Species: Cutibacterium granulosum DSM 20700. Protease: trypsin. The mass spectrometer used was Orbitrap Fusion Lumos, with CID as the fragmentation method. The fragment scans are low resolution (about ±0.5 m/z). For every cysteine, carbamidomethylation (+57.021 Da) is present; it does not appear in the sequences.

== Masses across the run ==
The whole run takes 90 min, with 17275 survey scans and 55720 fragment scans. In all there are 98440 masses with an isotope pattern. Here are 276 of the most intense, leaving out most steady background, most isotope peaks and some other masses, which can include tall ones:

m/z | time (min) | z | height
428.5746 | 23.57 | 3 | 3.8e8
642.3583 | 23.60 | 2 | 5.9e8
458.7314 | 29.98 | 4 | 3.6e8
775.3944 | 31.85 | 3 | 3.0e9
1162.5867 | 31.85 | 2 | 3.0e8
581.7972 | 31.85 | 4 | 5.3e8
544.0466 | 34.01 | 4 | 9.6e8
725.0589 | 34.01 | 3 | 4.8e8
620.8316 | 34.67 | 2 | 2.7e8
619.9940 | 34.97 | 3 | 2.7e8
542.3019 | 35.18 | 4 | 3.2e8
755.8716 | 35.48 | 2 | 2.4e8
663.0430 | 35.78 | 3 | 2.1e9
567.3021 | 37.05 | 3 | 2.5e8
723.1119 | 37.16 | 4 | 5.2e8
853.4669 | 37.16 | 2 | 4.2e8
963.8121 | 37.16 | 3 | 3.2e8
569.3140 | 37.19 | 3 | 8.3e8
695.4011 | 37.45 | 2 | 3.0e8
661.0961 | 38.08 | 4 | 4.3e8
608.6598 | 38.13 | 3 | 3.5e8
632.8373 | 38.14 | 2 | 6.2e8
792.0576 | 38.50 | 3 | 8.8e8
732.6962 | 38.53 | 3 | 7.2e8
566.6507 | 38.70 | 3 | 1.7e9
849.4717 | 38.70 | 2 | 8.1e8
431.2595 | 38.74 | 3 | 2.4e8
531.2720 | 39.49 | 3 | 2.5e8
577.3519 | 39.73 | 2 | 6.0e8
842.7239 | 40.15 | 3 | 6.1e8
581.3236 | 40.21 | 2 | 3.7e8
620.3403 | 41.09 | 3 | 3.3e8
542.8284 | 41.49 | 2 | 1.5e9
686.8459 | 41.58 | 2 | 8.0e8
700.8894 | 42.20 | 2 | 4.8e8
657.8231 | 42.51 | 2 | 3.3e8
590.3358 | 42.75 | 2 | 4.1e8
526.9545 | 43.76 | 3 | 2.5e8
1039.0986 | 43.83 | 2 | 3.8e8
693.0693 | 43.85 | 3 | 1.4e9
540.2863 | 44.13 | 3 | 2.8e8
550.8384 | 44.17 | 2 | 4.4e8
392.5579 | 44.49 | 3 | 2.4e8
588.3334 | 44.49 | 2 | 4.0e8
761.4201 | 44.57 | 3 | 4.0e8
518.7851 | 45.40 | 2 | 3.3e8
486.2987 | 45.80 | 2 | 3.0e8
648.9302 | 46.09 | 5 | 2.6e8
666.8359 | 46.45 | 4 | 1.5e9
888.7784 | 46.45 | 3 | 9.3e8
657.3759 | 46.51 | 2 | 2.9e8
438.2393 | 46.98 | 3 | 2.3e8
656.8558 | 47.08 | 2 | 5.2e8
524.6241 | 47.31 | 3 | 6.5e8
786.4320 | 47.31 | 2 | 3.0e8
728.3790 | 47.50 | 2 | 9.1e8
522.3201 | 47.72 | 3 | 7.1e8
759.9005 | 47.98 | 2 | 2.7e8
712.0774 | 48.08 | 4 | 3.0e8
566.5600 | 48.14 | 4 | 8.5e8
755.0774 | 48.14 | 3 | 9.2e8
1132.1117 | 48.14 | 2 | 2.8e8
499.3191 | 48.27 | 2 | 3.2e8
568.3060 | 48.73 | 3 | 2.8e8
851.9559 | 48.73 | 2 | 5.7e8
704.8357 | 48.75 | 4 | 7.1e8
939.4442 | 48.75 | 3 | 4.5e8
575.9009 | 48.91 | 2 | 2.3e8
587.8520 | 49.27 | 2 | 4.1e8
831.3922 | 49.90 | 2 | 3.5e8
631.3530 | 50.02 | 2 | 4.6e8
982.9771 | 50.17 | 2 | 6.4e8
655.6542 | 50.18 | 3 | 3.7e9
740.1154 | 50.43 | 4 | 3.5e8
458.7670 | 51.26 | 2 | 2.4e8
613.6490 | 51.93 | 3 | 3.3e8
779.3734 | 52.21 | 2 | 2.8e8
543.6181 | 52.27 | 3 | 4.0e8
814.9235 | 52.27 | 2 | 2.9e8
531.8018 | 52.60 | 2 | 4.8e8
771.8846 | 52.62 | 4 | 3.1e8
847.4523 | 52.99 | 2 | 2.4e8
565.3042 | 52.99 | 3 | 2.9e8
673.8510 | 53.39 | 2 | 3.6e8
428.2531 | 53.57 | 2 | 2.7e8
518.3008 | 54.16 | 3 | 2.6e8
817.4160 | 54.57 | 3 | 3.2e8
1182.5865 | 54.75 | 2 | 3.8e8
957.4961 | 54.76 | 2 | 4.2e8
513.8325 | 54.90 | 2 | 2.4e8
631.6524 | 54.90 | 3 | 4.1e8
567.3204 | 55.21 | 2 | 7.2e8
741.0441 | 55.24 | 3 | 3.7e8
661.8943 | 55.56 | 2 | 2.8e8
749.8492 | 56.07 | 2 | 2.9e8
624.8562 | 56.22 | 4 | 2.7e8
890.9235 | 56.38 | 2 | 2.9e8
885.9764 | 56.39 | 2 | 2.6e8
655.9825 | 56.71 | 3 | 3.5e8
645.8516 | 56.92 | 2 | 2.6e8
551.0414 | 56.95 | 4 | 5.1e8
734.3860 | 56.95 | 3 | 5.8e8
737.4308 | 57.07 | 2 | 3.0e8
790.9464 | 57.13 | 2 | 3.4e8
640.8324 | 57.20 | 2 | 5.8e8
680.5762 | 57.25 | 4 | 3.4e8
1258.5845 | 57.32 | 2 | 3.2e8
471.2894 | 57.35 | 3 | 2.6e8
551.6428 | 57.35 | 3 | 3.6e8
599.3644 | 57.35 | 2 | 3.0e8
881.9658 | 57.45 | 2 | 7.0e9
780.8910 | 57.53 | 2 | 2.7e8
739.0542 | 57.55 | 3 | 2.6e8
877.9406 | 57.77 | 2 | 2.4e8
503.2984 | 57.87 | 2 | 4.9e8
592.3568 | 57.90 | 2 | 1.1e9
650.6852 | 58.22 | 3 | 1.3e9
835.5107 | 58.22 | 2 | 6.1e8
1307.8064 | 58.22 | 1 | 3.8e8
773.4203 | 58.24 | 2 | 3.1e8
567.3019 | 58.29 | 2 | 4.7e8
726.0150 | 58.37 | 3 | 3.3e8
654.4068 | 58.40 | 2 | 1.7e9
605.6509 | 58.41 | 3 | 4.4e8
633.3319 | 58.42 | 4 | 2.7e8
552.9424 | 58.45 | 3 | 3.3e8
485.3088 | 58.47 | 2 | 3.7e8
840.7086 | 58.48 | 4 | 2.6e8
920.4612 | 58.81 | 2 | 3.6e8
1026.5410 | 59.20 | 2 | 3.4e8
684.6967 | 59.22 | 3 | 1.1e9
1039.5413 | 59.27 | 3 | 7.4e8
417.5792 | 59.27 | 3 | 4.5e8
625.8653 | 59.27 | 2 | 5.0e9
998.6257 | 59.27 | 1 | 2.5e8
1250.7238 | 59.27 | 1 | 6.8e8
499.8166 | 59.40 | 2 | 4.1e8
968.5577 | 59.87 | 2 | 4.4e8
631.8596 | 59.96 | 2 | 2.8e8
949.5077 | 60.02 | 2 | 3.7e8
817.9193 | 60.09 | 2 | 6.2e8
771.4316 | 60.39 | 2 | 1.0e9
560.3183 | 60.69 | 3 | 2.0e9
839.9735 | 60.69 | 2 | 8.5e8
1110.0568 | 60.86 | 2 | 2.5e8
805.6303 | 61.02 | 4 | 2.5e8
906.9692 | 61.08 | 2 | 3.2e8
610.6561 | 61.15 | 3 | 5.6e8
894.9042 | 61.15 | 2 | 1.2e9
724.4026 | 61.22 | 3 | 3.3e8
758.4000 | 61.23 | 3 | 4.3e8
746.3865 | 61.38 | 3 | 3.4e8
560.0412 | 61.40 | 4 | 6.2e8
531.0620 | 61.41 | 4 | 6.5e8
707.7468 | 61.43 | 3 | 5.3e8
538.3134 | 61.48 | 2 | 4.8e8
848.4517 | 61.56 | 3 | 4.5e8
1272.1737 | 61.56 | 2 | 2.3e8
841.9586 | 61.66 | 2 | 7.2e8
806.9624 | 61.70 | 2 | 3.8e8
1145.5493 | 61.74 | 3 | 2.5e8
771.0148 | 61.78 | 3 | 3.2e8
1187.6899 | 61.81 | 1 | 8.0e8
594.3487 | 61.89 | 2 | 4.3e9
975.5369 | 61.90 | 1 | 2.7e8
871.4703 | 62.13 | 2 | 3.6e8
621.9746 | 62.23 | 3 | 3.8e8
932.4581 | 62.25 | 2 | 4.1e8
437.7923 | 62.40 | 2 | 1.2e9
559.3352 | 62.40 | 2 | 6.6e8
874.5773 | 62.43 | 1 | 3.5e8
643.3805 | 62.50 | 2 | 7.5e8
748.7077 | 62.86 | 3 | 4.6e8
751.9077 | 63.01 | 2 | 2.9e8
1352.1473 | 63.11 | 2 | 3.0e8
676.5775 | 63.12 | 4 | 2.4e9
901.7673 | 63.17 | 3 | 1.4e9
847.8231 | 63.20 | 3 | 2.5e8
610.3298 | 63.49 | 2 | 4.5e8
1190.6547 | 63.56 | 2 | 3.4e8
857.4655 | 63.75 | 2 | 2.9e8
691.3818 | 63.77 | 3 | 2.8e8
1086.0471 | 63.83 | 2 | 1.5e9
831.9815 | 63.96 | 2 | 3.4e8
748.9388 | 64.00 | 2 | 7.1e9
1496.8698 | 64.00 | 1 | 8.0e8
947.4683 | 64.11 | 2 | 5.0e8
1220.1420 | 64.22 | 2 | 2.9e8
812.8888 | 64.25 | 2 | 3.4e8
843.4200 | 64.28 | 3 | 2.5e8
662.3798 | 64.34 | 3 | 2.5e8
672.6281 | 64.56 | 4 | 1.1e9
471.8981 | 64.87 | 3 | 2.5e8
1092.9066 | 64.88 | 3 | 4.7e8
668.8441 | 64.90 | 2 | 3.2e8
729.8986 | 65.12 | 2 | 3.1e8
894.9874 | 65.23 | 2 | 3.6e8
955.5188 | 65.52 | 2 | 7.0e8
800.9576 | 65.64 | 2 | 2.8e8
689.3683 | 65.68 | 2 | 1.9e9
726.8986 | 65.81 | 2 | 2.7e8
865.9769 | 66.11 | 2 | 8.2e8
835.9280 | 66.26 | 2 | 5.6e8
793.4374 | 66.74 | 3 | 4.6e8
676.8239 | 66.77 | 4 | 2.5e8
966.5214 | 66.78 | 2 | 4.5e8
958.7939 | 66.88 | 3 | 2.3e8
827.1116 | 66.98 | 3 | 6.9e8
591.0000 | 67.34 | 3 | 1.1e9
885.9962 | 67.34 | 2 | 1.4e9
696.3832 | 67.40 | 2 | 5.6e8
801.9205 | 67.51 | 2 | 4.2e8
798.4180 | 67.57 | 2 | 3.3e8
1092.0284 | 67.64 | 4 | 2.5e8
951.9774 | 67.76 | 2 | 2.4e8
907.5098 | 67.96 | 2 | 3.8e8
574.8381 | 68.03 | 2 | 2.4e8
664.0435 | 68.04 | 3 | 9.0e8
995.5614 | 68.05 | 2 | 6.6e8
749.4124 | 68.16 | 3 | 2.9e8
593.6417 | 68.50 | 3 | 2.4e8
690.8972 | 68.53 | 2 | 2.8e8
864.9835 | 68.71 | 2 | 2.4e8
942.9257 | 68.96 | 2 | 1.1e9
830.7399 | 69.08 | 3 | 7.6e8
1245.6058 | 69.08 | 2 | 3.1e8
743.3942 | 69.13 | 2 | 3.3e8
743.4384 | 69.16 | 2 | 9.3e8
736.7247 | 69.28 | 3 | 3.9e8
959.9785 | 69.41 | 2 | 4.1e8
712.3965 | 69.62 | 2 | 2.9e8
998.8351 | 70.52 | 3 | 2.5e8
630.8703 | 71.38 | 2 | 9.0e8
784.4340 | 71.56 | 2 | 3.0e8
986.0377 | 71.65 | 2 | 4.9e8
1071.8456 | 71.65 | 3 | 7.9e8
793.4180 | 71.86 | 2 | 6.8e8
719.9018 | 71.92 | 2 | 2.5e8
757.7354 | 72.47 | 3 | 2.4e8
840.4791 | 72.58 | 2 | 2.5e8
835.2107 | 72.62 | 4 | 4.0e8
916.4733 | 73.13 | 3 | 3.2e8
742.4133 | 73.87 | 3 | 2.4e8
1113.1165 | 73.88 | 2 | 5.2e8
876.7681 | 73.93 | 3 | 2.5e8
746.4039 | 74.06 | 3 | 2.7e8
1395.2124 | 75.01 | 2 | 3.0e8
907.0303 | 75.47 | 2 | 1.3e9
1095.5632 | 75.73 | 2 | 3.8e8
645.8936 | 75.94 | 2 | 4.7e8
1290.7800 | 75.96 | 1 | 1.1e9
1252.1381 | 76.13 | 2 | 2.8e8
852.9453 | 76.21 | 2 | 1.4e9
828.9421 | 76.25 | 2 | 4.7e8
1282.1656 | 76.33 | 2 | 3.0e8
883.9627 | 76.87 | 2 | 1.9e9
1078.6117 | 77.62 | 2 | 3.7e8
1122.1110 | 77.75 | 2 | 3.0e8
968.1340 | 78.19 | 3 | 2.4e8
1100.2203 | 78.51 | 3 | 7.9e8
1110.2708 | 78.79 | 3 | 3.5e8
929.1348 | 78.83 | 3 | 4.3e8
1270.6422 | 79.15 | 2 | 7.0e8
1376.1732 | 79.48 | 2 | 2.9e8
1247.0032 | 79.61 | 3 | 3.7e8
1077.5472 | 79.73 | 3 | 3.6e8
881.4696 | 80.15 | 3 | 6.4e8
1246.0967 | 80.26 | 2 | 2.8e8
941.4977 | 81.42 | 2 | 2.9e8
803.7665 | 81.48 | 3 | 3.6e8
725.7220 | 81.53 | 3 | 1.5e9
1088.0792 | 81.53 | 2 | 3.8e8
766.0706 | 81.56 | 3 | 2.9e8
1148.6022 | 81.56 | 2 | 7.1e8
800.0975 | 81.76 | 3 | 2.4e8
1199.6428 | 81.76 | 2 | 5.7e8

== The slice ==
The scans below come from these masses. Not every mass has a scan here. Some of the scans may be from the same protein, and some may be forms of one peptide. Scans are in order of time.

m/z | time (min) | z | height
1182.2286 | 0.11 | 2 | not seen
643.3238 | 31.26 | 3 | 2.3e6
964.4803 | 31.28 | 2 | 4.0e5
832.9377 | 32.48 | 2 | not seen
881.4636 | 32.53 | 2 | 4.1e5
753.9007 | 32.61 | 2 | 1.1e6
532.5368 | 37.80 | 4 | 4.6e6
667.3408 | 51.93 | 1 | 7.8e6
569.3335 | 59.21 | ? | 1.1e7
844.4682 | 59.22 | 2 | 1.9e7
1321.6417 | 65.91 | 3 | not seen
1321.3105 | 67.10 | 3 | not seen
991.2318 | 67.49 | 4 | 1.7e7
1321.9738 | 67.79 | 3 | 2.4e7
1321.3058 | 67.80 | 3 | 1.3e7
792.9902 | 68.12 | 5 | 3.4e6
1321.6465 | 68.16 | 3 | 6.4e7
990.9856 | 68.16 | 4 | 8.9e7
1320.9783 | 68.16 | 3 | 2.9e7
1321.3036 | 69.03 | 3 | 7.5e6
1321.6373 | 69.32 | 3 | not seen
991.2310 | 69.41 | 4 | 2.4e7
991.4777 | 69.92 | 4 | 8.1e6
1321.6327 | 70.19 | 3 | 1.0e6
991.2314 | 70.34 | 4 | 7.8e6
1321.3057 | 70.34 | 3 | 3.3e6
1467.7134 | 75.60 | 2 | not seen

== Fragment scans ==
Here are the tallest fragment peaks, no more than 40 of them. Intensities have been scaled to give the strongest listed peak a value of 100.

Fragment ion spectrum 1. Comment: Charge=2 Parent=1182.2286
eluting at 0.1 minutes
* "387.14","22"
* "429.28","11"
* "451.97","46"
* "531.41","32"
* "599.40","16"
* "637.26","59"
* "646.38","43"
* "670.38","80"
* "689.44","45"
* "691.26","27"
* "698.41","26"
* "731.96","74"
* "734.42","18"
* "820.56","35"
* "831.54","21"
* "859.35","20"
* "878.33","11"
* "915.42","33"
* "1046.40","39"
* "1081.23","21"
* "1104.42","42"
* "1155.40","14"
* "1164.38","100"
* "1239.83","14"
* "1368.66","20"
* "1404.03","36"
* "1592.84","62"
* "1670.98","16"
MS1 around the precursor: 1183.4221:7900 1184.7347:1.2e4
Fragment assignments: no ion series assigned
Shortlist: unidentified

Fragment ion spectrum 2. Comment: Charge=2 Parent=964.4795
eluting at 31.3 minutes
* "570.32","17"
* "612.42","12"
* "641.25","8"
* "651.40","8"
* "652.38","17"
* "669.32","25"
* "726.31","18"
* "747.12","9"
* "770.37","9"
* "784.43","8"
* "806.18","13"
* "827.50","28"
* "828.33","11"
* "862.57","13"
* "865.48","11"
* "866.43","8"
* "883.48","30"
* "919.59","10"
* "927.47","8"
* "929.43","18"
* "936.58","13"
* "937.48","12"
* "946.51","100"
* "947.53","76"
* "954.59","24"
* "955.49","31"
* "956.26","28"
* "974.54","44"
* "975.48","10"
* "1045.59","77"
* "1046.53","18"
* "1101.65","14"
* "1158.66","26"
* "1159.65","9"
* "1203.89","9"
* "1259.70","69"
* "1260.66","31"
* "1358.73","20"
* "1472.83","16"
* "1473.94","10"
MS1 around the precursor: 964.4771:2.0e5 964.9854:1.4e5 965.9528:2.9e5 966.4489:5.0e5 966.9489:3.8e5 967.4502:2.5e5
Fragment assignments: 570.32 -> b6; 612.42 -> y5; 641.25 -> a7; 651.40 -> b7-H2O; 652.38 -> b7-NH3; 669.32 -> b7; 726.31 -> y6; 770.37 -> b8; 827.50 -> y7; 828.33 -> y7 13C; 862.57 -> y16 2+; 865.48 -> b9-H2O; 883.48 -> b9; 954.59 -> b10; 955.49 -> p-H2O 2+; 974.54 -> y8; 975.48 -> y8 13C; 1045.59 -> y9; 1046.53 -> y9 13C; 1101.65 -> b11; 1158.66 -> y10; 1159.65 -> y10 13C; 1259.70 -> y11; 1260.66 -> y11 13C; 1358.73 -> y12; 1472.83 -> y13; 1473.94 -> y13 13C
Shortlist:
- GFGGHNVTLAFTNQHATR (confidence 99%)

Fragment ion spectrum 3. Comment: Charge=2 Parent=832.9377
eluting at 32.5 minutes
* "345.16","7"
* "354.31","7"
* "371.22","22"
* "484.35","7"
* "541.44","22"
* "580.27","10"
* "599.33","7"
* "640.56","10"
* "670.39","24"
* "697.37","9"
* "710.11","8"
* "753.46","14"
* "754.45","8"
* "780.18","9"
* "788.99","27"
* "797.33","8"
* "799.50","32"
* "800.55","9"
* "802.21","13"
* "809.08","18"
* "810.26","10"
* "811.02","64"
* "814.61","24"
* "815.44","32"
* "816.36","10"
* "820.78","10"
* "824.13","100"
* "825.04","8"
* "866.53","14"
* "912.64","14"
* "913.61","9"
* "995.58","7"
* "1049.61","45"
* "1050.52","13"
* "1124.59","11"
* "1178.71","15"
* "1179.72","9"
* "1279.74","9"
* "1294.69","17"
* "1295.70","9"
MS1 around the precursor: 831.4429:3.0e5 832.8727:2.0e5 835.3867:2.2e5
Fragment assignments: 354.31 -> y3-NH3; 371.22 -> y3; 484.35 -> y4; 541.44 -> y5; 599.33 -> b6-NH3; 640.56 -> y11 2+; 670.39 -> y6; 697.37 -> y12 2+; 753.46 -> b7; 754.45 -> b7 13C; 799.50 -> y7; 800.55 -> y7 13C; 824.13 -> p-H2O 2+; 866.53 -> b8; 912.64 -> y8; 913.61 -> y8 13C; 995.58 -> b9; 1049.61 -> y9; 1050.52 -> y9 13C; 1124.59 -> b10; 1178.71 -> y10; 1179.72 -> y10 13C; 1279.74 -> y11; 1294.69 -> b12; 1295.70 -> b12 13C
Shortlist:
- GTINTEHLEEGLPVR (confidence 99%)

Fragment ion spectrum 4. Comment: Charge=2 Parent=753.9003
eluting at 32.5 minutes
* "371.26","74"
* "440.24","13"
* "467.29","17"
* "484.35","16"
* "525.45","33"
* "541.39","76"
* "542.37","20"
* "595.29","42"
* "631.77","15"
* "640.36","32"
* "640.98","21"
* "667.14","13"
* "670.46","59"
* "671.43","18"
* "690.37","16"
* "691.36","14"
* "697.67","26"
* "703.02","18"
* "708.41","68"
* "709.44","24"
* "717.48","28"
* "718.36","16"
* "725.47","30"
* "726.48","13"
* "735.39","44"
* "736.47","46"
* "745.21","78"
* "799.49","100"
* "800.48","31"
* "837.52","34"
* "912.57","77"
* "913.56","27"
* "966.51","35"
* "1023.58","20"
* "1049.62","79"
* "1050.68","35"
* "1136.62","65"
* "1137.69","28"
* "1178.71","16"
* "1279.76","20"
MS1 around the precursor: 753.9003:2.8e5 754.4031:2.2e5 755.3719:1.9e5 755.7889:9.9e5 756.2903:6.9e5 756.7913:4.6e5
Relative to scan 3, the neutral mass is about 158.07 Da lighter. The peaks in common include scan 3's y6, y7, y8, y9, y10, y11, y11 2+ and y12 2+. Shifted by that mass: scan 3's b7 to 595.29 (b5 here), b8 to 708.41 (b6 here), b9 to 837.52 (b7 here), b10 to 966.51 (b8 here), b12 to 1136.62 (b10 here).
Fragment assignments: 371.26 -> y3; 440.24 -> b4-H2O; 467.29 -> y4-NH3; 484.35 -> y4; 525.45 -> y9 2+; 541.39 -> y5; 542.37 -> y5 13C; 595.29 -> b5; 640.36 -> y11 2+; 667.14 -> b12 2+; 670.46 -> y6; 671.43 -> y6 13C; 690.37 -> b6-H2O; 697.67 -> y12 2+; 708.41 -> b6; 709.44 -> b6 13C; 745.21 -> p-H2O 2+; 799.49 -> y7; 800.48 -> y7 13C; 837.52 -> b7; 912.57 -> y8; 913.56 -> y8 13C; 966.51 -> b8; 1023.58 -> b9; 1049.62 -> y9; 1050.68 -> y9 13C; 1136.62 -> b10; 1137.69 -> b10 13C; 1178.71 -> y10; 1279.76 -> y11
Shortlist:
- INTEHLEEGLPVR (confidence 99%)

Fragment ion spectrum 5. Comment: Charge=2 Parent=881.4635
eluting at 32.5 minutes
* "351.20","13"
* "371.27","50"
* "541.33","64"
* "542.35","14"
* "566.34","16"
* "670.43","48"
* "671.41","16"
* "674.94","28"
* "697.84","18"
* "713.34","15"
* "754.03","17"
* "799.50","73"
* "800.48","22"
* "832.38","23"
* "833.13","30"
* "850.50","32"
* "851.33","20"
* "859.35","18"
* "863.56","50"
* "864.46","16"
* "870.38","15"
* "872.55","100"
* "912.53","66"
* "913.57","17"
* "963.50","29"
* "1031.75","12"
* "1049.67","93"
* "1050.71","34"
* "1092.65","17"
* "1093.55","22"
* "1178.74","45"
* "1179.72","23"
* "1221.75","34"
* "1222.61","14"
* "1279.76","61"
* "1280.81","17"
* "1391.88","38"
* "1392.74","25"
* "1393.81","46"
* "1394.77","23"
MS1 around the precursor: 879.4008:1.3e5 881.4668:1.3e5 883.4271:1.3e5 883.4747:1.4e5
Against scan 3, this peptide measures about 97.05 Da heavier. Shared peaks include scan 3's y3, y5, y6, y7, y8, y9, y10 and y11. Moved by the same mass: scan 3's b7 to 850.50 (b8 here), b8 to 963.50 (b9 here), b9 to 1092.65 (b10 here), b10 to 1221.75 (b11 here), b12 to 1391.88 (b13 here).
Fragment assignments: 351.20 -> b4-H2O; 371.27 -> y3; 541.33 -> y5; 542.35 -> y5 13C; 566.34 -> b6-H2O; 670.43 -> y6; 671.41 -> y6 13C; 713.34 -> b7; 754.03 -> y13 2+; 799.50 -> y7; 800.48 -> y7 13C; 833.13 -> y15 2+; 850.50 -> b8; 851.33 -> b8 13C; 872.55 -> p-H2O 2+; 912.53 -> y8; 913.57 -> y8 13C; 963.50 -> b9; 1049.67 -> y9; 1050.71 -> y9 13C; 1092.65 -> b10; 1178.74 -> y10; 1179.72 -> y10 13C; 1221.75 -> b11; 1222.61 -> b11 13C; 1279.76 -> y11; 1280.81 -> y11 13C; 1391.88 -> b13; 1392.74 -> b13 13C; 1393.81 -> y12; 1394.77 -> y12 13C
Shortlist:
- PGTINTEHLEEGLPVR (confidence 99%)

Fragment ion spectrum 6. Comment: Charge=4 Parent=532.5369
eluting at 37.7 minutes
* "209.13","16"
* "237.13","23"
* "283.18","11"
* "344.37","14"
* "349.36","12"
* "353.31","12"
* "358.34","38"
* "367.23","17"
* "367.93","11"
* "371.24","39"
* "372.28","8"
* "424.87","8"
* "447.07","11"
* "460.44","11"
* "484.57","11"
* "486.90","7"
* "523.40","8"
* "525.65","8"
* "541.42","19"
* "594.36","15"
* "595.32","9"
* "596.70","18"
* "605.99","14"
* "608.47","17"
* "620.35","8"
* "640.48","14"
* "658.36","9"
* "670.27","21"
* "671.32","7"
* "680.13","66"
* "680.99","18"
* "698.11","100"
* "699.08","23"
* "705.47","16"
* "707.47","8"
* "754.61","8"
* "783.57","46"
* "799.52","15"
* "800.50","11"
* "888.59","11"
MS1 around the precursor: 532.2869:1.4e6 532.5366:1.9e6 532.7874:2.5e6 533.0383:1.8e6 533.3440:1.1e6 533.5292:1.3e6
Compared with scan 5, the neutral mass is about 365.21 Da heavier. Recurring here: scan 5's y3, y5, y6 and y7.
Fragment assignments: 353.31 -> y3-H2O; 367.23 -> b7 2+; 371.24 -> y3; 372.28 -> y3 13C; 424.87 -> b8 2+; 484.57 -> y4; 486.90 -> b13 3+; 523.40 -> y5-H2O; 525.65 -> y9 2+; 541.42 -> y5; 608.47 -> b11 2+; 620.35 -> b6; 640.48 -> y11 2+; 670.27 -> y6; 671.32 -> y6 13C; 698.11 -> y12 2+; 705.47 -> a7; 754.61 -> y13 2+; 799.52 -> y7
Shortlist:
- HKVPGTIN(deam)TEHLEEGLPVR (confidence 95%)

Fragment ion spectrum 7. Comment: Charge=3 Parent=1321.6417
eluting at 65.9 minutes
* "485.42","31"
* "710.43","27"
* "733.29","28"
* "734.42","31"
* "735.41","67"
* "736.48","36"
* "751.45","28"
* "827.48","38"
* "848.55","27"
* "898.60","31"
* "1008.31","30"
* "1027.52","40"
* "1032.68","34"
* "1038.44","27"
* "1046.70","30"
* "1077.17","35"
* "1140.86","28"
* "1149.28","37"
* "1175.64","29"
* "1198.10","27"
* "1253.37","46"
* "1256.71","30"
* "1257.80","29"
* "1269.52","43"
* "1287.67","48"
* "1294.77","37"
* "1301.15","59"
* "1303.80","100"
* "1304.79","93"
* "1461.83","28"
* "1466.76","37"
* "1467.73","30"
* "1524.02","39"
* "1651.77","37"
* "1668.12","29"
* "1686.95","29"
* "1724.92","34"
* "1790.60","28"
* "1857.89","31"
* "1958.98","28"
Fragment assignments: 710.43 -> y6-NH3; 827.48 -> b8-H2O; 1008.31 -> b20-H2O 2+; 1038.44 -> y19 2+; 1046.70 -> y9; 1175.64 -> a12; 1524.02 -> y29 2+; 1668.12 -> y15; 1724.92 -> y16
Shortlist:
- IATETTDLADGDLAALNNSFGFGGHNVTLAFTN(deam)QHATR picked at isotope +1 (confidence 10%)
- IATETTDLADGDLAALN(deam)NSFGFGGHN(deam)VTLAFTNQHATR (confidence 10%)
- IATETTDLADGDLAALN(deam)NSFGFGGHNVTLAFTN(deam)QHATR (confidence 10%)
- IATETTDLADGDLAALNN(deam)SFGFGGHN(deam)VTLAFTNQHATR (confidence 5%)
- another sequence or form (confidence 65%)

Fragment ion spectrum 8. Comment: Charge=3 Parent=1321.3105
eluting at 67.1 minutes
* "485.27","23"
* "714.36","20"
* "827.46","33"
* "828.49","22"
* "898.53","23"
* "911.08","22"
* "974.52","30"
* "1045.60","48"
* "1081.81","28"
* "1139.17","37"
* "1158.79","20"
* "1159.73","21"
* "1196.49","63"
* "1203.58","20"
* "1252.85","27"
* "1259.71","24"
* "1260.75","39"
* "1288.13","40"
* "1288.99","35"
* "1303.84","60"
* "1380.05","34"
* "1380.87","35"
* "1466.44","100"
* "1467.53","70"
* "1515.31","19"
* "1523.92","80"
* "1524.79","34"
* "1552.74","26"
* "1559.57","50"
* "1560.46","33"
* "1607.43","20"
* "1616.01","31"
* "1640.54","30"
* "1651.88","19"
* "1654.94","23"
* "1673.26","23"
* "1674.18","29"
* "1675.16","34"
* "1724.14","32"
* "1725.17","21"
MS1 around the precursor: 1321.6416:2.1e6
Fragment assignments: 714.36 -> b7-H2O; 827.46 -> y7; 828.49 -> y7 13C; 898.53 -> b9-H2O; 974.52 -> y8; 1045.60 -> y9; 1139.17 -> y21 2+; 1158.79 -> y10; 1196.49 -> y22 2+; 1203.58 -> b12; 1252.85 -> y23 2+; 1259.71 -> y11; 1288.13 -> y24 2+; 1380.05 -> y26 2+; 1466.44 -> y28 2+; 1523.92 -> y29 2+; 1559.57 -> y30 2+; 1616.01 -> y31 2+; 1673.26 -> y32 2+; 1724.14 -> y33 2+
Shortlist:
- IATETTDLADGDLAALNNSFGFGGHN(deam)VTLAFTNQHATR (confidence 45%)
- IATETTDLADGDLAALNN(deam)SFGFGGHNVTLAFTNQHATR (confidence 25%)
- IATETTDLADGDLAALN(deam)NSFGFGGHNVTLAFTNQHATR (confidence 5%)
- another sequence or form (confidence 25%)
These differ only in where the modification sits.

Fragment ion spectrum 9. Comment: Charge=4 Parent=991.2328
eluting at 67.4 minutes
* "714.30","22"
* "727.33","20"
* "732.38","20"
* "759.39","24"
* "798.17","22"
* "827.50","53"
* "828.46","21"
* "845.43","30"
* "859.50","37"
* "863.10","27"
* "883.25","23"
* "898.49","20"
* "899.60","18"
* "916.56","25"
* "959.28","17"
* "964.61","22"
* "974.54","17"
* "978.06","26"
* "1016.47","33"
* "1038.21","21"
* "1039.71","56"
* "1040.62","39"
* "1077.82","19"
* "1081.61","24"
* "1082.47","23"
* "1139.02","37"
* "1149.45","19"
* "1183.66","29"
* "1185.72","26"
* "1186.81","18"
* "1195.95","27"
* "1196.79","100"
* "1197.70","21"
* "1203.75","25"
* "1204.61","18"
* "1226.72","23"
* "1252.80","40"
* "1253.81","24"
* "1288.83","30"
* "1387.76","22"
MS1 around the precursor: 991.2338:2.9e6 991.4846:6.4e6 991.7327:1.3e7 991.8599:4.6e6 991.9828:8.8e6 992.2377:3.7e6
Fragment assignments: 732.38 -> b7; 827.50 -> y7; 828.46 -> y7 13C; 845.43 -> b8; 859.50 -> y24 3+; 898.49 -> b9-H2O; 916.56 -> b9; 964.61 -> y18 2+; 974.54 -> y8; 978.06 -> y28 3+; 1016.47 -> y29 3+; 1038.21 -> y19 2+; 1077.82 -> y31 3+; 1081.61 -> y20 2+; 1139.02 -> y21 2+; 1203.75 -> b12; 1204.61 -> b12 13C; 1252.80 -> y23 2+; 1387.76 -> b14
Shortlist:
- IATETTDLADGDLAALNN(deam)SFGFGGHNVTLAFTNQHATR (confidence 35%)
- IATETTDLADGDLAALNNSFGFGGHNVTLAFTN(deam)QHATR (confidence 15%)
- IATETTDLADGDLAALNNSFGFGGHN(deam)VTLAFTNQHATR (confidence 15%)
- IATETTDLADGDLAALN(deam)NSFGFGGHNVTLAFTNQHATR (confidence 10%)
- another sequence or form (confidence 25%)
These differ only in where the modification sits.

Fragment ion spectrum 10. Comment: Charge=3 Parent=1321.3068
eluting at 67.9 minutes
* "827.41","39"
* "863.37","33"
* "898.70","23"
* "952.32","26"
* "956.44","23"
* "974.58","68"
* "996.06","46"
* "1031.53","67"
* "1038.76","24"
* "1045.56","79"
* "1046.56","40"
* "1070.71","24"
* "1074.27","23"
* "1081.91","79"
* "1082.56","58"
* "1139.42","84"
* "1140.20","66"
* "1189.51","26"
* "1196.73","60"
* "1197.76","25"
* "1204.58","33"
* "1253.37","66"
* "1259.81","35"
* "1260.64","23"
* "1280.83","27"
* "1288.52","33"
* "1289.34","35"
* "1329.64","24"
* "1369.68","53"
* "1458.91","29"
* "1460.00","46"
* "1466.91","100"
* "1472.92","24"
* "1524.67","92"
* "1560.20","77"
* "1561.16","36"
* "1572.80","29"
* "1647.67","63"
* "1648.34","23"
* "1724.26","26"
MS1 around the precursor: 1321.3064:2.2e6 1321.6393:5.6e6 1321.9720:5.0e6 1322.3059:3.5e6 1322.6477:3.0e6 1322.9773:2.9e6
Fragment assignments: 827.41 -> y7; 956.44 -> y8-H2O; 974.58 -> y8; 1031.53 -> b10; 1038.76 -> y19 2+; 1045.56 -> y9; 1046.56 -> y9 13C; 1081.91 -> y20 2+; 1139.42 -> y21 2+; 1259.81 -> y11; 1260.64 -> y11 13C; 1288.52 -> y24 2+; 1369.68 -> b14-H2O; 1458.91 -> b15 or b29 2+; 1724.26 -> y33 2+
Shortlist:
- IATETTDLADGDLAALNNSFGFGGHN(deam)VTLAFTNQHATR (confidence 30%)
- IATETTDLADGDLAALNN(deam)SFGFGGHNVTLAFTNQHATR (confidence 5%)
- another sequence or form (confidence 65%)
These differ only in where the modification sits.

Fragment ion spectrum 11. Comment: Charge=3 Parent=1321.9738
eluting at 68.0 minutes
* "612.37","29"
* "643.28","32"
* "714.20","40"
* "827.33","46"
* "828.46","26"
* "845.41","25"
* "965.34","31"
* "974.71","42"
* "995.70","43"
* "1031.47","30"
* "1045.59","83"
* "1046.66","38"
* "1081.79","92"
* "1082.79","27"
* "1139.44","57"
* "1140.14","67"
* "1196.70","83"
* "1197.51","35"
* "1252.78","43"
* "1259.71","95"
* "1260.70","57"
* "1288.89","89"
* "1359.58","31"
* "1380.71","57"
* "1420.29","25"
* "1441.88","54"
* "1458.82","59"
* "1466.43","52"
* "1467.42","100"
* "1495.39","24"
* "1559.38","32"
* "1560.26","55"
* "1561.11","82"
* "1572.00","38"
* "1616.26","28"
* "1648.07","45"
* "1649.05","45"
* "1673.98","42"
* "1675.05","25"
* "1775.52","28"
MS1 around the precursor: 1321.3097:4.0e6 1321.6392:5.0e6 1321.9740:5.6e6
Fragment assignments: 612.37 -> y5; 827.33 -> y7; 828.46 -> y7 13C; 845.41 -> b8; 965.34 -> y18 2+; 974.71 -> y8; 1031.47 -> b10; 1045.59 -> y9; 1046.66 -> y9 13C; 1139.44 -> y21 2+; 1252.78 -> y23 2+; 1259.71 -> y11; 1260.70 -> y11 13C; 1458.82 -> b15; 1466.43 -> y28 2+; 1559.38 -> y30 2+; 1572.00 -> b16; 1616.26 -> y31 2+
Shortlist:
- IATETTDLADGDLAALNNSFGFGGHN(deam)VTLAFTNQHATR picked at isotope +2 (confidence 30%)
- IATETTDLADGDLAALNNSFGFGGHNVTLAFTN(deam)QHATR picked at isotope +2 (confidence 30%)
- IATETTDLADGDLAALNN(deam)SFGFGGHNVTLAFTNQHATR picked at isotope +2 (confidence 20%)
- another sequence or form (confidence 20%)

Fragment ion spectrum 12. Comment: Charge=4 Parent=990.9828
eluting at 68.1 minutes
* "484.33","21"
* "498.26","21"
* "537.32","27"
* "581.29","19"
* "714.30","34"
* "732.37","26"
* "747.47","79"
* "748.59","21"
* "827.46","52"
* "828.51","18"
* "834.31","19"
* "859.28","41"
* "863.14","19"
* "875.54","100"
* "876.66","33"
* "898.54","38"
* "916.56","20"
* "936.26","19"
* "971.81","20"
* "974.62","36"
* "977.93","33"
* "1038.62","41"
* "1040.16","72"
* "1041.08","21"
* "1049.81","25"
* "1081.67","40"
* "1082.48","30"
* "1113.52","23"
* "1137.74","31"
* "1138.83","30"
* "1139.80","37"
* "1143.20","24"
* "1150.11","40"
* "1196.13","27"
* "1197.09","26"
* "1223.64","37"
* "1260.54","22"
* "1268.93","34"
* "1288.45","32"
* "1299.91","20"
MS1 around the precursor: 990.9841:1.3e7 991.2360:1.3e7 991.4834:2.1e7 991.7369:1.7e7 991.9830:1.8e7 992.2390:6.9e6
Fragment assignments: 484.33 -> y4; 498.26 -> b5-H2O; 714.30 -> b7-H2O; 732.37 -> b7; 827.46 -> y7; 828.51 -> y7 13C; 898.54 -> b9-H2O; 916.56 -> b9; 936.26 -> y17 2+; 974.62 -> y8; 977.93 -> y28 3+; 1081.67 -> y20 2+
Shortlist:
- IATETTDLADGDLAALNNSFGFGGHNVTLAFTNQHATR (confidence 90%)

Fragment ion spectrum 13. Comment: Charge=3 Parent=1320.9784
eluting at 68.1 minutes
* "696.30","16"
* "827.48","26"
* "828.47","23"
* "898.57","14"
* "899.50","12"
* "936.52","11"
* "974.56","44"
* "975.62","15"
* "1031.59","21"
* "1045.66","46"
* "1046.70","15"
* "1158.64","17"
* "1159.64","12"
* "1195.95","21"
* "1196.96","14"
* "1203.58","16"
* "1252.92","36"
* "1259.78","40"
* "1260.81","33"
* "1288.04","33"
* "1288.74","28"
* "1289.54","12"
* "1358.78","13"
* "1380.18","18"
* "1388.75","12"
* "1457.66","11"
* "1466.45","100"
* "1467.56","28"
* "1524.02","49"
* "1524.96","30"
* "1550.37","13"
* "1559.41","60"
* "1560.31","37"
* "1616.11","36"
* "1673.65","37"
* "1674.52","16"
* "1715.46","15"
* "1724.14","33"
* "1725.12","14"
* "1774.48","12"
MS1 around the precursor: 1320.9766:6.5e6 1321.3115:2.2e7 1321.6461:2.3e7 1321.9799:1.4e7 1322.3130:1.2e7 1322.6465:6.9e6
Against scan 2, the neutral mass is about 2032.97 Da heavier. Shared peaks include scan 2's y7, y8, y9, y10, y11 and y12.
Fragment assignments: 827.48 -> y7; 898.57 -> b9-H2O; 974.56 -> y8; 975.62 -> y8 13C; 1031.59 -> b10; 1045.66 -> y9; 1046.70 -> y9 13C; 1158.64 -> y10; 1159.64 -> y10 13C; 1195.95 -> y22 2+; 1203.58 -> b12; 1259.78 -> y11; 1260.81 -> y11 13C; 1288.04 -> y24 2+; 1288.74 -> a13; 1358.78 -> y12; 1380.18 -> y26 2+
Shortlist:
- IATETTDLADGDLAALNNSFGFGGHNVTLAFTNQHATR (confidence 90%)

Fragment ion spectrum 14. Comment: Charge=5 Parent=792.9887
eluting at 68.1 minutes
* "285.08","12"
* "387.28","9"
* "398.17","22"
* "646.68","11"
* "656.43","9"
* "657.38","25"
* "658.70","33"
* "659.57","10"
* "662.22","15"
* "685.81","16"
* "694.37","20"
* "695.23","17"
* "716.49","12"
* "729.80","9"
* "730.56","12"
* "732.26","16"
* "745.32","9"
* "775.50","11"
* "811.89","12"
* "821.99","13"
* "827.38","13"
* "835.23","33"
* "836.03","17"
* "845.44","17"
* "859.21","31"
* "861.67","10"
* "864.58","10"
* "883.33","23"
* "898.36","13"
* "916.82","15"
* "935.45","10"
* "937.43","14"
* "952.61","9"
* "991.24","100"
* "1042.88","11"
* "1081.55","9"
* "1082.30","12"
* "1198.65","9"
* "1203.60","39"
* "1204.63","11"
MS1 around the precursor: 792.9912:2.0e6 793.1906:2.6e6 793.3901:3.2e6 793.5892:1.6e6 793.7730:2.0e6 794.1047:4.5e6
Same neutral mass as scan 12, in a different charge state and at about the same time. The peaks in common include that scan's b7, y7 and y20 2+.
Fragment assignments: 387.28 -> a4; 694.37 -> b14 2+; 732.26 -> b7; 827.38 -> y7; 835.23 -> y23 3+; 845.44 -> b8; 859.21 -> y24 3+; 1081.55 -> y20 2+; 1203.60 -> b12; 1204.63 -> b12 13C
Shortlist:
- IATETTDLADGDLAALNNSFGFGGHNVTLAFTNQHATR (confidence 60%)
- another sequence or form (confidence 40%)

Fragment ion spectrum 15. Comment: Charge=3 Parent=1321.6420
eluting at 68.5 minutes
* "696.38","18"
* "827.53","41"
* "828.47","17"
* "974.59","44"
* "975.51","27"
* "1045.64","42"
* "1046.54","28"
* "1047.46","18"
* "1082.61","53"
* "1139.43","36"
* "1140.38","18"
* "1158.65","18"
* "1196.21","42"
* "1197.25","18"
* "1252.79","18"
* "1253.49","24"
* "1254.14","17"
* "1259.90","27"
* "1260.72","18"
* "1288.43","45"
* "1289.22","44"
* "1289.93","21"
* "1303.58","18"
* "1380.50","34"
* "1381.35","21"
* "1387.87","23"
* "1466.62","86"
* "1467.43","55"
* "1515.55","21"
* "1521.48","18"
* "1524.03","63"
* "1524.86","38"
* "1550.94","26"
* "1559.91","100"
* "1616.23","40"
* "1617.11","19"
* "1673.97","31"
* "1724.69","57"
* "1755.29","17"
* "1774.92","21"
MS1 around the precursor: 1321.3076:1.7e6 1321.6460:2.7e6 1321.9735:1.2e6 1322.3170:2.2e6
Fragment assignments: 827.53 -> y7; 828.47 -> y7 13C; 974.59 -> y8; 975.51 -> y8 13C; 1045.64 -> y9; 1046.54 -> y9 13C; 1139.43 -> y21 2+; 1158.65 -> y10; 1253.49 -> y23 2+; 1259.90 -> y11; 1260.72 -> y11 13C; 1288.43 -> y24 2+; 1303.58 -> b26 2+; 1380.50 -> y26 2+; 1387.87 -> b14; 1466.62 -> y28 2+; 1515.55 -> y29-H2O 2+; 1524.03 -> y29 2+; 1550.94 -> y30-H2O 2+; 1559.91 -> y30 2+; 1616.23 -> y31 2+; 1673.97 -> y32 2+; 1724.69 -> y33 2+; 1774.92 -> y34 2+
Shortlist:
- IATETTDLADGDLAALN(deam)NSFGFGGHN(deam)VTLAFTNQHATR (confidence 20%)
- IATETTDLADGDLAALNN(deam)SFGFGGHN(deam)VTLAFTNQHATR (confidence 15%)
- IATETTDLADGDLAALNNSFGFGGHN(deam)VTLAFTN(deam)QHATR (confidence 15%)
- IATETTDLADGDLAALN(deam)N(deam)SFGFGGHNVTLAFTNQHATR (confidence 10%)
- another sequence or form (confidence 40%)
These differ only in where the modification sits.

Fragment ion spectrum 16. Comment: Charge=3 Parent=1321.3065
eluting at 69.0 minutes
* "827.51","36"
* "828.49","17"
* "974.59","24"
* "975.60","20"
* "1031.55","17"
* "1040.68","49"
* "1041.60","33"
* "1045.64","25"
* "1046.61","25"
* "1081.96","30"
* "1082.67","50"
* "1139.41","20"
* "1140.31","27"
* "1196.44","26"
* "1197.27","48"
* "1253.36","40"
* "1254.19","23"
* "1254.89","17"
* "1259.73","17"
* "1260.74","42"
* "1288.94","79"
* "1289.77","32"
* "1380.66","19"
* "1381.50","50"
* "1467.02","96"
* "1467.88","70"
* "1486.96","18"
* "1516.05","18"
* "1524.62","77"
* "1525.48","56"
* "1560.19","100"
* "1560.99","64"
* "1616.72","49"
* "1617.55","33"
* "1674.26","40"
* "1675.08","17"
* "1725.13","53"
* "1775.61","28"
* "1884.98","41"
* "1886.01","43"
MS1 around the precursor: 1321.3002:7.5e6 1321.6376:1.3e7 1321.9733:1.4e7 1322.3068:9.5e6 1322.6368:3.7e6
Fragment assignments: 827.51 -> b8-H2O; 1031.55 -> b10; 1081.96 -> y20 2+; 1139.41 -> y21 2+ or b23-H2O 2+; 1196.44 -> y22 2+; 1260.74 -> y11; 1380.66 -> y26 2+; 1725.13 -> y16
Shortlist:
- IATETTDLADGDLAALNNSFGFGGHNVTLAFTN(deam)QHATR (confidence 25%)
- IATETTDLADGDLAALNNSFGFGGHN(deam)VTLAFTNQHATR (confidence 25%)
- IATETTDLADGDLAALNNSFGFGGHNVTLAFTNQ(deam)HATR (confidence 20%)
- IATETTDLADGDLAALNN(deam)SFGFGGHNVTLAFTNQHATR (confidence 5%)
- another sequence or form (confidence 25%)
These differ only in where the modification sits.

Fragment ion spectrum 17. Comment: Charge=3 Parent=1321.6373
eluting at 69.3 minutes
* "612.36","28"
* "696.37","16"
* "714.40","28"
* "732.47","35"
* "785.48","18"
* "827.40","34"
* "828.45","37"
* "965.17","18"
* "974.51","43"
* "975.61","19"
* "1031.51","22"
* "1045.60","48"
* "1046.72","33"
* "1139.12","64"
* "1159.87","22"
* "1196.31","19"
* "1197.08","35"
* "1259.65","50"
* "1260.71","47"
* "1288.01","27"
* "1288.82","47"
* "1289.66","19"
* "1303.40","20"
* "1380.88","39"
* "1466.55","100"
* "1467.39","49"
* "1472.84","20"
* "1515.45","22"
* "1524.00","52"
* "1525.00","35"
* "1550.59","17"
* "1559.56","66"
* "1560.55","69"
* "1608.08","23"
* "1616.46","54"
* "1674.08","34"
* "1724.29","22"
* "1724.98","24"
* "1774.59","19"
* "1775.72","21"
Fragment assignments: 612.36 -> y5; 714.40 -> b7-H2O; 732.47 -> b7; 827.40 -> y7; 965.17 -> y18 2+; 974.51 -> y8; 975.61 -> y8 13C; 1031.51 -> b10; 1045.60 -> y9; 1139.12 -> y21 2+; 1259.65 -> y11; 1260.71 -> y11 13C; 1288.82 -> y24 2+; 1303.40 -> b26 2+; 1380.88 -> y26 2+; 1466.55 -> y28 2+; 1515.45 -> y29-H2O 2+; 1524.00 -> y29 2+; 1616.46 -> y31 2+; 1674.08 -> y32 2+; 1724.29 -> y33 2+
Shortlist:
- IATETTDLADGDLAALN(deam)NSFGFGGHN(deam)VTLAFTNQHATR (confidence 40%)
- IATETTDLADGDLAALN(deam)NSFGFGGHNVTLAFTN(deam)QHATR (confidence 35%)
- IATETTDLADGDLAALNN(deam)SFGFGGHN(deam)VTLAFTNQHATR (confidence 5%)
- another sequence or form (confidence 20%)
These differ only in where the modification sits.

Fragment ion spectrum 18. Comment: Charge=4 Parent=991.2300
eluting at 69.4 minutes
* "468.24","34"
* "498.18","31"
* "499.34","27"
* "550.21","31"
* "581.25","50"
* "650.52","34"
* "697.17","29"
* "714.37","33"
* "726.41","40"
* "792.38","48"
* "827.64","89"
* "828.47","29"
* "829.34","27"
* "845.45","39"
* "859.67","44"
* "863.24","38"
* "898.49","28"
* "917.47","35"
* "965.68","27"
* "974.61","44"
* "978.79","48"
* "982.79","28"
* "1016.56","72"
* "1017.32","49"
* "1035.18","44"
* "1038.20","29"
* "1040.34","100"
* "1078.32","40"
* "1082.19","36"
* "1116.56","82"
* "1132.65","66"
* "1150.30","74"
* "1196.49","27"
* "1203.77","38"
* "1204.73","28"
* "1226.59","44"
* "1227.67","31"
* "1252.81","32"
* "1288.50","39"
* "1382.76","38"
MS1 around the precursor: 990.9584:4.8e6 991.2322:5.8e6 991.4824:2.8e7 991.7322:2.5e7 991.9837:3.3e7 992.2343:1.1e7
Compared with scan 13, this peptide measures about 0.98 Da heavier. Shared peaks include scan 13's b12, y7, y8 and y24 2+.
Fragment assignments: 726.41 -> y6; 827.64 -> y7; 828.47 -> y7 13C; 845.45 -> b8; 863.24 -> y16 2+; 898.49 -> b9-H2O; 974.61 -> y8; 1016.56 -> y29 3+; 1082.19 -> y20 2+; 1196.49 -> y22 2+; 1203.77 -> b12; 1204.73 -> b12 13C; 1226.59 -> y35 3+; 1252.81 -> y23 2+; 1288.50 -> y24 2+
Shortlist:
- IATETTDLADGDLAALNNSFGFGGHN(deam)VTLAFTNQHATR (confidence 55%)
- IATETTDLADGDLAALNNSFGFGGHNVTLAFTN(deam)QHATR (confidence 10%)
- IATETTDLADGDLAALNNSFGFGGHNVTLAFTNQ(deam)HATR (confidence 5%)
- another sequence or form (confidence 30%)
These differ only in where the modification sits.

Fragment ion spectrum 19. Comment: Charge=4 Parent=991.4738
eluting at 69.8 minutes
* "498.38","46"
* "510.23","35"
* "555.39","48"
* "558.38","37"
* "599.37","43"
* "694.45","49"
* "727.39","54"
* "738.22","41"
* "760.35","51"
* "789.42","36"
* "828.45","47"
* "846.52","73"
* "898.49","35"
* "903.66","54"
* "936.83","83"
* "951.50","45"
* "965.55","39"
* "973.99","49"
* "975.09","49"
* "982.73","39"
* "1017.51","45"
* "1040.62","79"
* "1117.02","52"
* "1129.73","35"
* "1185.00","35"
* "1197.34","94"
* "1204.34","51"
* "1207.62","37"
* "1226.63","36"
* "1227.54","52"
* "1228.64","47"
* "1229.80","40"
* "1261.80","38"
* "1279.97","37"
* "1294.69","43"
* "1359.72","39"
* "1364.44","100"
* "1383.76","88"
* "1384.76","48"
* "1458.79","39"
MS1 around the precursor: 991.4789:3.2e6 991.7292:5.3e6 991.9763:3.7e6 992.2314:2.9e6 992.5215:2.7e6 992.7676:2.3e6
Fragment assignments: 727.39 -> y6; 760.35 -> y21 3+; 828.45 -> y7; 1017.51 -> b20 2+; 1359.72 -> y12; 1458.79 -> b15
Shortlist:
- IATETTDLADGDLAALNNSFGFGGHN(deam)VTLAFTN(deam)QHATR (confidence 40%)
- IATETTDLADGDLAALNNSFGFGGHN(deam)VTLAFTNQ(deam)HATR (confidence 25%)
- IATETTDLADGDLAALNNSFGFGGHNVTLAFTN(deam)Q(deam)HATR (confidence 5%)
- another sequence or form (confidence 30%)
These differ only in where the modification sits.

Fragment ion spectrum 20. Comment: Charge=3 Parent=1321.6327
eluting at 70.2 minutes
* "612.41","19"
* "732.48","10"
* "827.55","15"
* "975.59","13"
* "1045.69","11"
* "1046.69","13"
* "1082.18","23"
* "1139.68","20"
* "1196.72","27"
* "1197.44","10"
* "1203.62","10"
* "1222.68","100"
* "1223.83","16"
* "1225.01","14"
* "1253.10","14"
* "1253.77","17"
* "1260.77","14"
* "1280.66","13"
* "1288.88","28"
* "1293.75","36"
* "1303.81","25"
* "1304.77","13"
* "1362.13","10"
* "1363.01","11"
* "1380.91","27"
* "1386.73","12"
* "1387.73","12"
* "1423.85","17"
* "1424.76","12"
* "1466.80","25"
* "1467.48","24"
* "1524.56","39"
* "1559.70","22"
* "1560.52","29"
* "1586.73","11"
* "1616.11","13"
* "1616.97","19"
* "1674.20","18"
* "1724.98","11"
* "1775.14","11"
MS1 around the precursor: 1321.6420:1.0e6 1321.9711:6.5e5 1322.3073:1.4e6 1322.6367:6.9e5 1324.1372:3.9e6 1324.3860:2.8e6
Fragment assignments: 612.41 -> y5; 732.48 -> b7; 827.55 -> b8-H2O; 975.59 -> y8; 1046.69 -> b21 2+ or y9; 1082.18 -> y20 2+; 1139.68 -> y21 2+ or b23-H2O 2+; 1196.72 -> y22 2+; 1203.62 -> b12; 1253.10 -> y23 2+; 1260.77 -> y11; 1288.88 -> y24 2+; 1293.75 -> b26-H2O 2+; 1380.91 -> y26 2+; 1387.73 -> b14; 1466.80 -> y28 2+; 1524.56 -> y29 2+; 1616.11 -> y31 2+; 1674.20 -> y32 2+; 1724.98 -> y16; 1775.14 -> y34 2+
Shortlist:
- IATETTDLADGDLAALNN(deam)SFGFGGHNVTLAFTN(deam)QHATR (confidence 45%)
- IATETTDLADGDLAALNN(deam)SFGFGGHNVTLAFTNQ(deam)HATR (confidence 10%)
- IATETTDLADGDLAALN(deam)NSFGFGGHNVTLAFTN(deam)QHATR (confidence 10%)
- IATETTDLADGDLAALNNSFGFGGHN(deam)VTLAFTN(deam)QHATR (confidence 10%)
- another sequence or form (confidence 25%)
These differ only in where the modification sits.

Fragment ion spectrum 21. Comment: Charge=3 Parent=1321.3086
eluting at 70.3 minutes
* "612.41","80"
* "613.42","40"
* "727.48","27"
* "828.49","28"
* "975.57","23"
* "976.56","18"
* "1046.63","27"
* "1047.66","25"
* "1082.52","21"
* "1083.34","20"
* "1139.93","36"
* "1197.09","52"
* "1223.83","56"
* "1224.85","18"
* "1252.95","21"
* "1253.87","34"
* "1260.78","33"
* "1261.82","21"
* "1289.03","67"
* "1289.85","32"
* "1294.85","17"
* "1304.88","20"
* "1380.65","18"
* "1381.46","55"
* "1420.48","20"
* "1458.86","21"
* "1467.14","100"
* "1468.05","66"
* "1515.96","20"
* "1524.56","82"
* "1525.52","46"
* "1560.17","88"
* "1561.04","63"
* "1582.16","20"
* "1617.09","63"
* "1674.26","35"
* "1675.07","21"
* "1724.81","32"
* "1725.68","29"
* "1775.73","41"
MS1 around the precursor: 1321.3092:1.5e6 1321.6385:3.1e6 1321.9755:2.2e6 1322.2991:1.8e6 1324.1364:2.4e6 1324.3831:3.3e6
Fragment assignments: 612.41 -> y5; 613.42 -> y5 13C; 727.48 -> y6; 828.49 -> y7; 975.57 -> y8; 976.56 -> y8 13C; 1046.63 -> y9; 1082.52 -> y20 2+; 1252.95 -> y23 2+; 1260.78 -> y11; 1261.82 -> y11 13C; 1380.65 -> y26 2+; 1458.86 -> b15 or b29 2+; 1724.81 -> y16; 1725.68 -> y16 13C
Shortlist:
- IATETTDLADGDLAALNNSFGFGGHNVTLAFTN(deam)QHATR (confidence 70%)
- IATETTDLADGDLAALNNSFGFGGHNVTLAFTNQ(deam)HATR (confidence 20%)
- another sequence or form (confidence 10%)
These differ only in where the modification sits.

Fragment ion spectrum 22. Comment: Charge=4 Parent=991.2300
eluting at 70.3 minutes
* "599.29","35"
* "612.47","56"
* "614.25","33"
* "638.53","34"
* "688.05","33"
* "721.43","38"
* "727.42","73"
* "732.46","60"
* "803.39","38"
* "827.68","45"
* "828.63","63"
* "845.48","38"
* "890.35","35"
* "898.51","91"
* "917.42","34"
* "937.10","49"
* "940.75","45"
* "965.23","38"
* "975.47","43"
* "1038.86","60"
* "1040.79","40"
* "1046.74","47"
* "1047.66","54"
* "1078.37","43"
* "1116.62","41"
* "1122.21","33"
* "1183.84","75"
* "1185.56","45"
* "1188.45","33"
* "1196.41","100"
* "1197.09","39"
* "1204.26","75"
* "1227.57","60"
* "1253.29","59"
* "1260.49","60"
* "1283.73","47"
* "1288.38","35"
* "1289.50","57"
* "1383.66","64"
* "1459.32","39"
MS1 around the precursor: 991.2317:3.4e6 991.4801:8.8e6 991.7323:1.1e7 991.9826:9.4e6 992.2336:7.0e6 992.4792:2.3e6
Fragment assignments: 612.47 -> y5; 727.42 -> y6; 732.46 -> b7; 828.63 -> y7; 845.48 -> b8; 975.47 -> y8; 1038.86 -> y19 2+; 1046.74 -> y9; 1196.41 -> y22 2+; 1288.38 -> y24 2+
Shortlist:
- IATETTDLADGDLAALNNSFGFGGHNVTLAFTN(deam)QHATR (confidence 55%)
- IATETTDLADGDLAALNNSFGFGGHNVTLAFTNQ(deam)HATR (confidence 25%)
- another sequence or form (confidence 20%)
These differ only in where the modification sits.

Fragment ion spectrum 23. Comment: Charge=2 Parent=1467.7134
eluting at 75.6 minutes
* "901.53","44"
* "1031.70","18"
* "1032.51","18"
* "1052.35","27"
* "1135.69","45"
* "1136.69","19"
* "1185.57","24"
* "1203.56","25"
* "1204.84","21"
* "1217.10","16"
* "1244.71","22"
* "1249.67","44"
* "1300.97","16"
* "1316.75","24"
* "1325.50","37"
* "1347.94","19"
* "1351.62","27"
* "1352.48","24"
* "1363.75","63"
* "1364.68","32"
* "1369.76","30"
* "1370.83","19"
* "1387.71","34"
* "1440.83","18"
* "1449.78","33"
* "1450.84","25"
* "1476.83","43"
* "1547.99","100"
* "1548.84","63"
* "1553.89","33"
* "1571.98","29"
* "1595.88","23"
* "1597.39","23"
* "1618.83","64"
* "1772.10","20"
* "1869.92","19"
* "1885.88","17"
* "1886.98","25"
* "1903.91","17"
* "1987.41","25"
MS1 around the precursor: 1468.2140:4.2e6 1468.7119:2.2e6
Fragment assignments: 901.53 -> y9; 1031.70 -> b10; 1135.69 -> y11; 1136.69 -> y11 13C; 1185.57 -> b12-H2O; 1203.56 -> b12; 1249.67 -> y12; 1316.75 -> b13; 1325.50 -> y26 2+; 1363.75 -> y13; 1364.68 -> y13 13C; 1369.76 -> b14-H2O; 1370.83 -> b14-H2O 13C; 1387.71 -> b14; 1440.83 -> b15-H2O; 1476.83 -> y14; 1547.99 -> y15; 1548.84 -> y15 13C; 1553.89 -> b16-H2O; 1571.98 -> b16; 1618.83 -> y16; 1869.92 -> b19-NH3; 1886.98 -> b19; 1903.91 -> y19
Shortlist:
- IATETTDLADGDLAALNNSFGFGGHNVTL (confidence 90%)

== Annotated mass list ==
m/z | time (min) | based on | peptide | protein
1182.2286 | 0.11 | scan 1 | no label | -
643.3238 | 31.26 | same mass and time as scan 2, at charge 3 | GFGGHNVTLAFTNQHATR | 3-oxoacyl-ACP synthase (A0A9X5LSS4)
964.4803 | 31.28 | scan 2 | GFGGHNVTLAFTNQHATR | 3-oxoacyl-ACP synthase (A0A9X5LSS4)
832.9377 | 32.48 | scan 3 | GTINTEHLEEGLPVR | 3-oxoacyl-ACP synthase (A0A9X5LSS4)
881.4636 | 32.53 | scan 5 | PGTINTEHLEEGLPVR | 3-oxoacyl-ACP synthase (A0A9X5LSS4)
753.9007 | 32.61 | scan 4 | INTEHLEEGLPVR | 3-oxoacyl-ACP synthase (A0A9X5LSS4)
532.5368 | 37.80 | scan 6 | HKVPGTIN(deam)TEHLEEGLPVR | 3-oxoacyl-ACP synthase (A0A9X5LSS4)
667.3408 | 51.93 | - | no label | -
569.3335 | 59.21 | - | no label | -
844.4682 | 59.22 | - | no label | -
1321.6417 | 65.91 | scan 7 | IATETTDLADGDLAALNNSFGFGGHNVTLAFTN(deam)QHATR picked at isotope +1 (only a guess) | 3-oxoacyl-ACP synthase (A0A9X5LSS4), if the peptide is right
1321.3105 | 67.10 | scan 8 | IATETTDLADGDLAALNNSFGFGGHN(deam)VTLAFTNQHATR (only a guess) | 3-oxoacyl-ACP synthase (A0A9X5LSS4), if the peptide is right
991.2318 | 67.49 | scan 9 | IATETTDLADGDLAALNN(deam)SFGFGGHNVTLAFTNQHATR (only a guess) | 3-oxoacyl-ACP synthase (A0A9X5LSS4), if the peptide is right
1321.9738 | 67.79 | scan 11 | IATETTDLADGDLAALNNSFGFGGHN(deam)VTLAFTNQHATR picked at isotope +2 (uncertain) | 3-oxoacyl-ACP synthase (A0A9X5LSS4)
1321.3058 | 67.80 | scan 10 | IATETTDLADGDLAALNNSFGFGGHN(deam)VTLAFTNQHATR (only a guess) | 3-oxoacyl-ACP synthase (A0A9X5LSS4), if the peptide is right
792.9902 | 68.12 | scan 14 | IATETTDLADGDLAALNNSFGFGGHNVTLAFTNQHATR (uncertain) | 3-oxoacyl-ACP synthase (A0A9X5LSS4), if the peptide is right
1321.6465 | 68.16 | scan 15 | IATETTDLADGDLAALN(deam)NSFGFGGHN(deam)VTLAFTNQHATR (only a guess) | 3-oxoacyl-ACP synthase (A0A9X5LSS4), if the peptide is right
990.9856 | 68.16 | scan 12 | IATETTDLADGDLAALNNSFGFGGHNVTLAFTNQHATR | 3-oxoacyl-ACP synthase (A0A9X5LSS4)
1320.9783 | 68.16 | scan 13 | IATETTDLADGDLAALNNSFGFGGHNVTLAFTNQHATR | 3-oxoacyl-ACP synthase (A0A9X5LSS4)
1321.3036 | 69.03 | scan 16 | IATETTDLADGDLAALNNSFGFGGHNVTLAFTN(deam)QHATR (only a guess) | 3-oxoacyl-ACP synthase (A0A9X5LSS4), if the peptide is right
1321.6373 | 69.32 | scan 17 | IATETTDLADGDLAALN(deam)NSFGFGGHN(deam)VTLAFTNQHATR (only a guess) | 3-oxoacyl-ACP synthase (A0A9X5LSS4), if the peptide is right
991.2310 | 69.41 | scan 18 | IATETTDLADGDLAALNNSFGFGGHN(deam)VTLAFTNQHATR (uncertain) | 3-oxoacyl-ACP synthase (A0A9X5LSS4), if the peptide is right
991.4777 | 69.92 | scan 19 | IATETTDLADGDLAALNNSFGFGGHN(deam)VTLAFTN(deam)QHATR (only a guess) | 3-oxoacyl-ACP synthase (A0A9X5LSS4), if the peptide is right
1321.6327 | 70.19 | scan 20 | IATETTDLADGDLAALNN(deam)SFGFGGHNVTLAFTN(deam)QHATR (only a guess) | 3-oxoacyl-ACP synthase (A0A9X5LSS4), if the peptide is right
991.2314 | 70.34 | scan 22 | IATETTDLADGDLAALNNSFGFGGHNVTLAFTN(deam)QHATR (uncertain) | 3-oxoacyl-ACP synthase (A0A9X5LSS4), if the peptide is right
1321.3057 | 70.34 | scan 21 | IATETTDLADGDLAALNNSFGFGGHNVTLAFTN(deam)QHATR (site uncertain) | 3-oxoacyl-ACP synthase (A0A9X5LSS4)
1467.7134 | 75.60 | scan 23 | IATETTDLADGDLAALNNSFGFGGHNVTL | 3-oxoacyl-ACP synthase (A0A9X5LSS4)

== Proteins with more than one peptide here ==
- Scans 2, 3, 4, 5, 6, 11, 12, 13, 21 and 23: 7 peptides of 3-oxoacyl-ACP synthase (L860_07715, A0A9X5LSS4). These scans cover residues 368-424 of its 424 residues. Scans 7, 8, 9, 10, 14, 15, 16, 17, 18, 19, 20 and 22 may belong here too.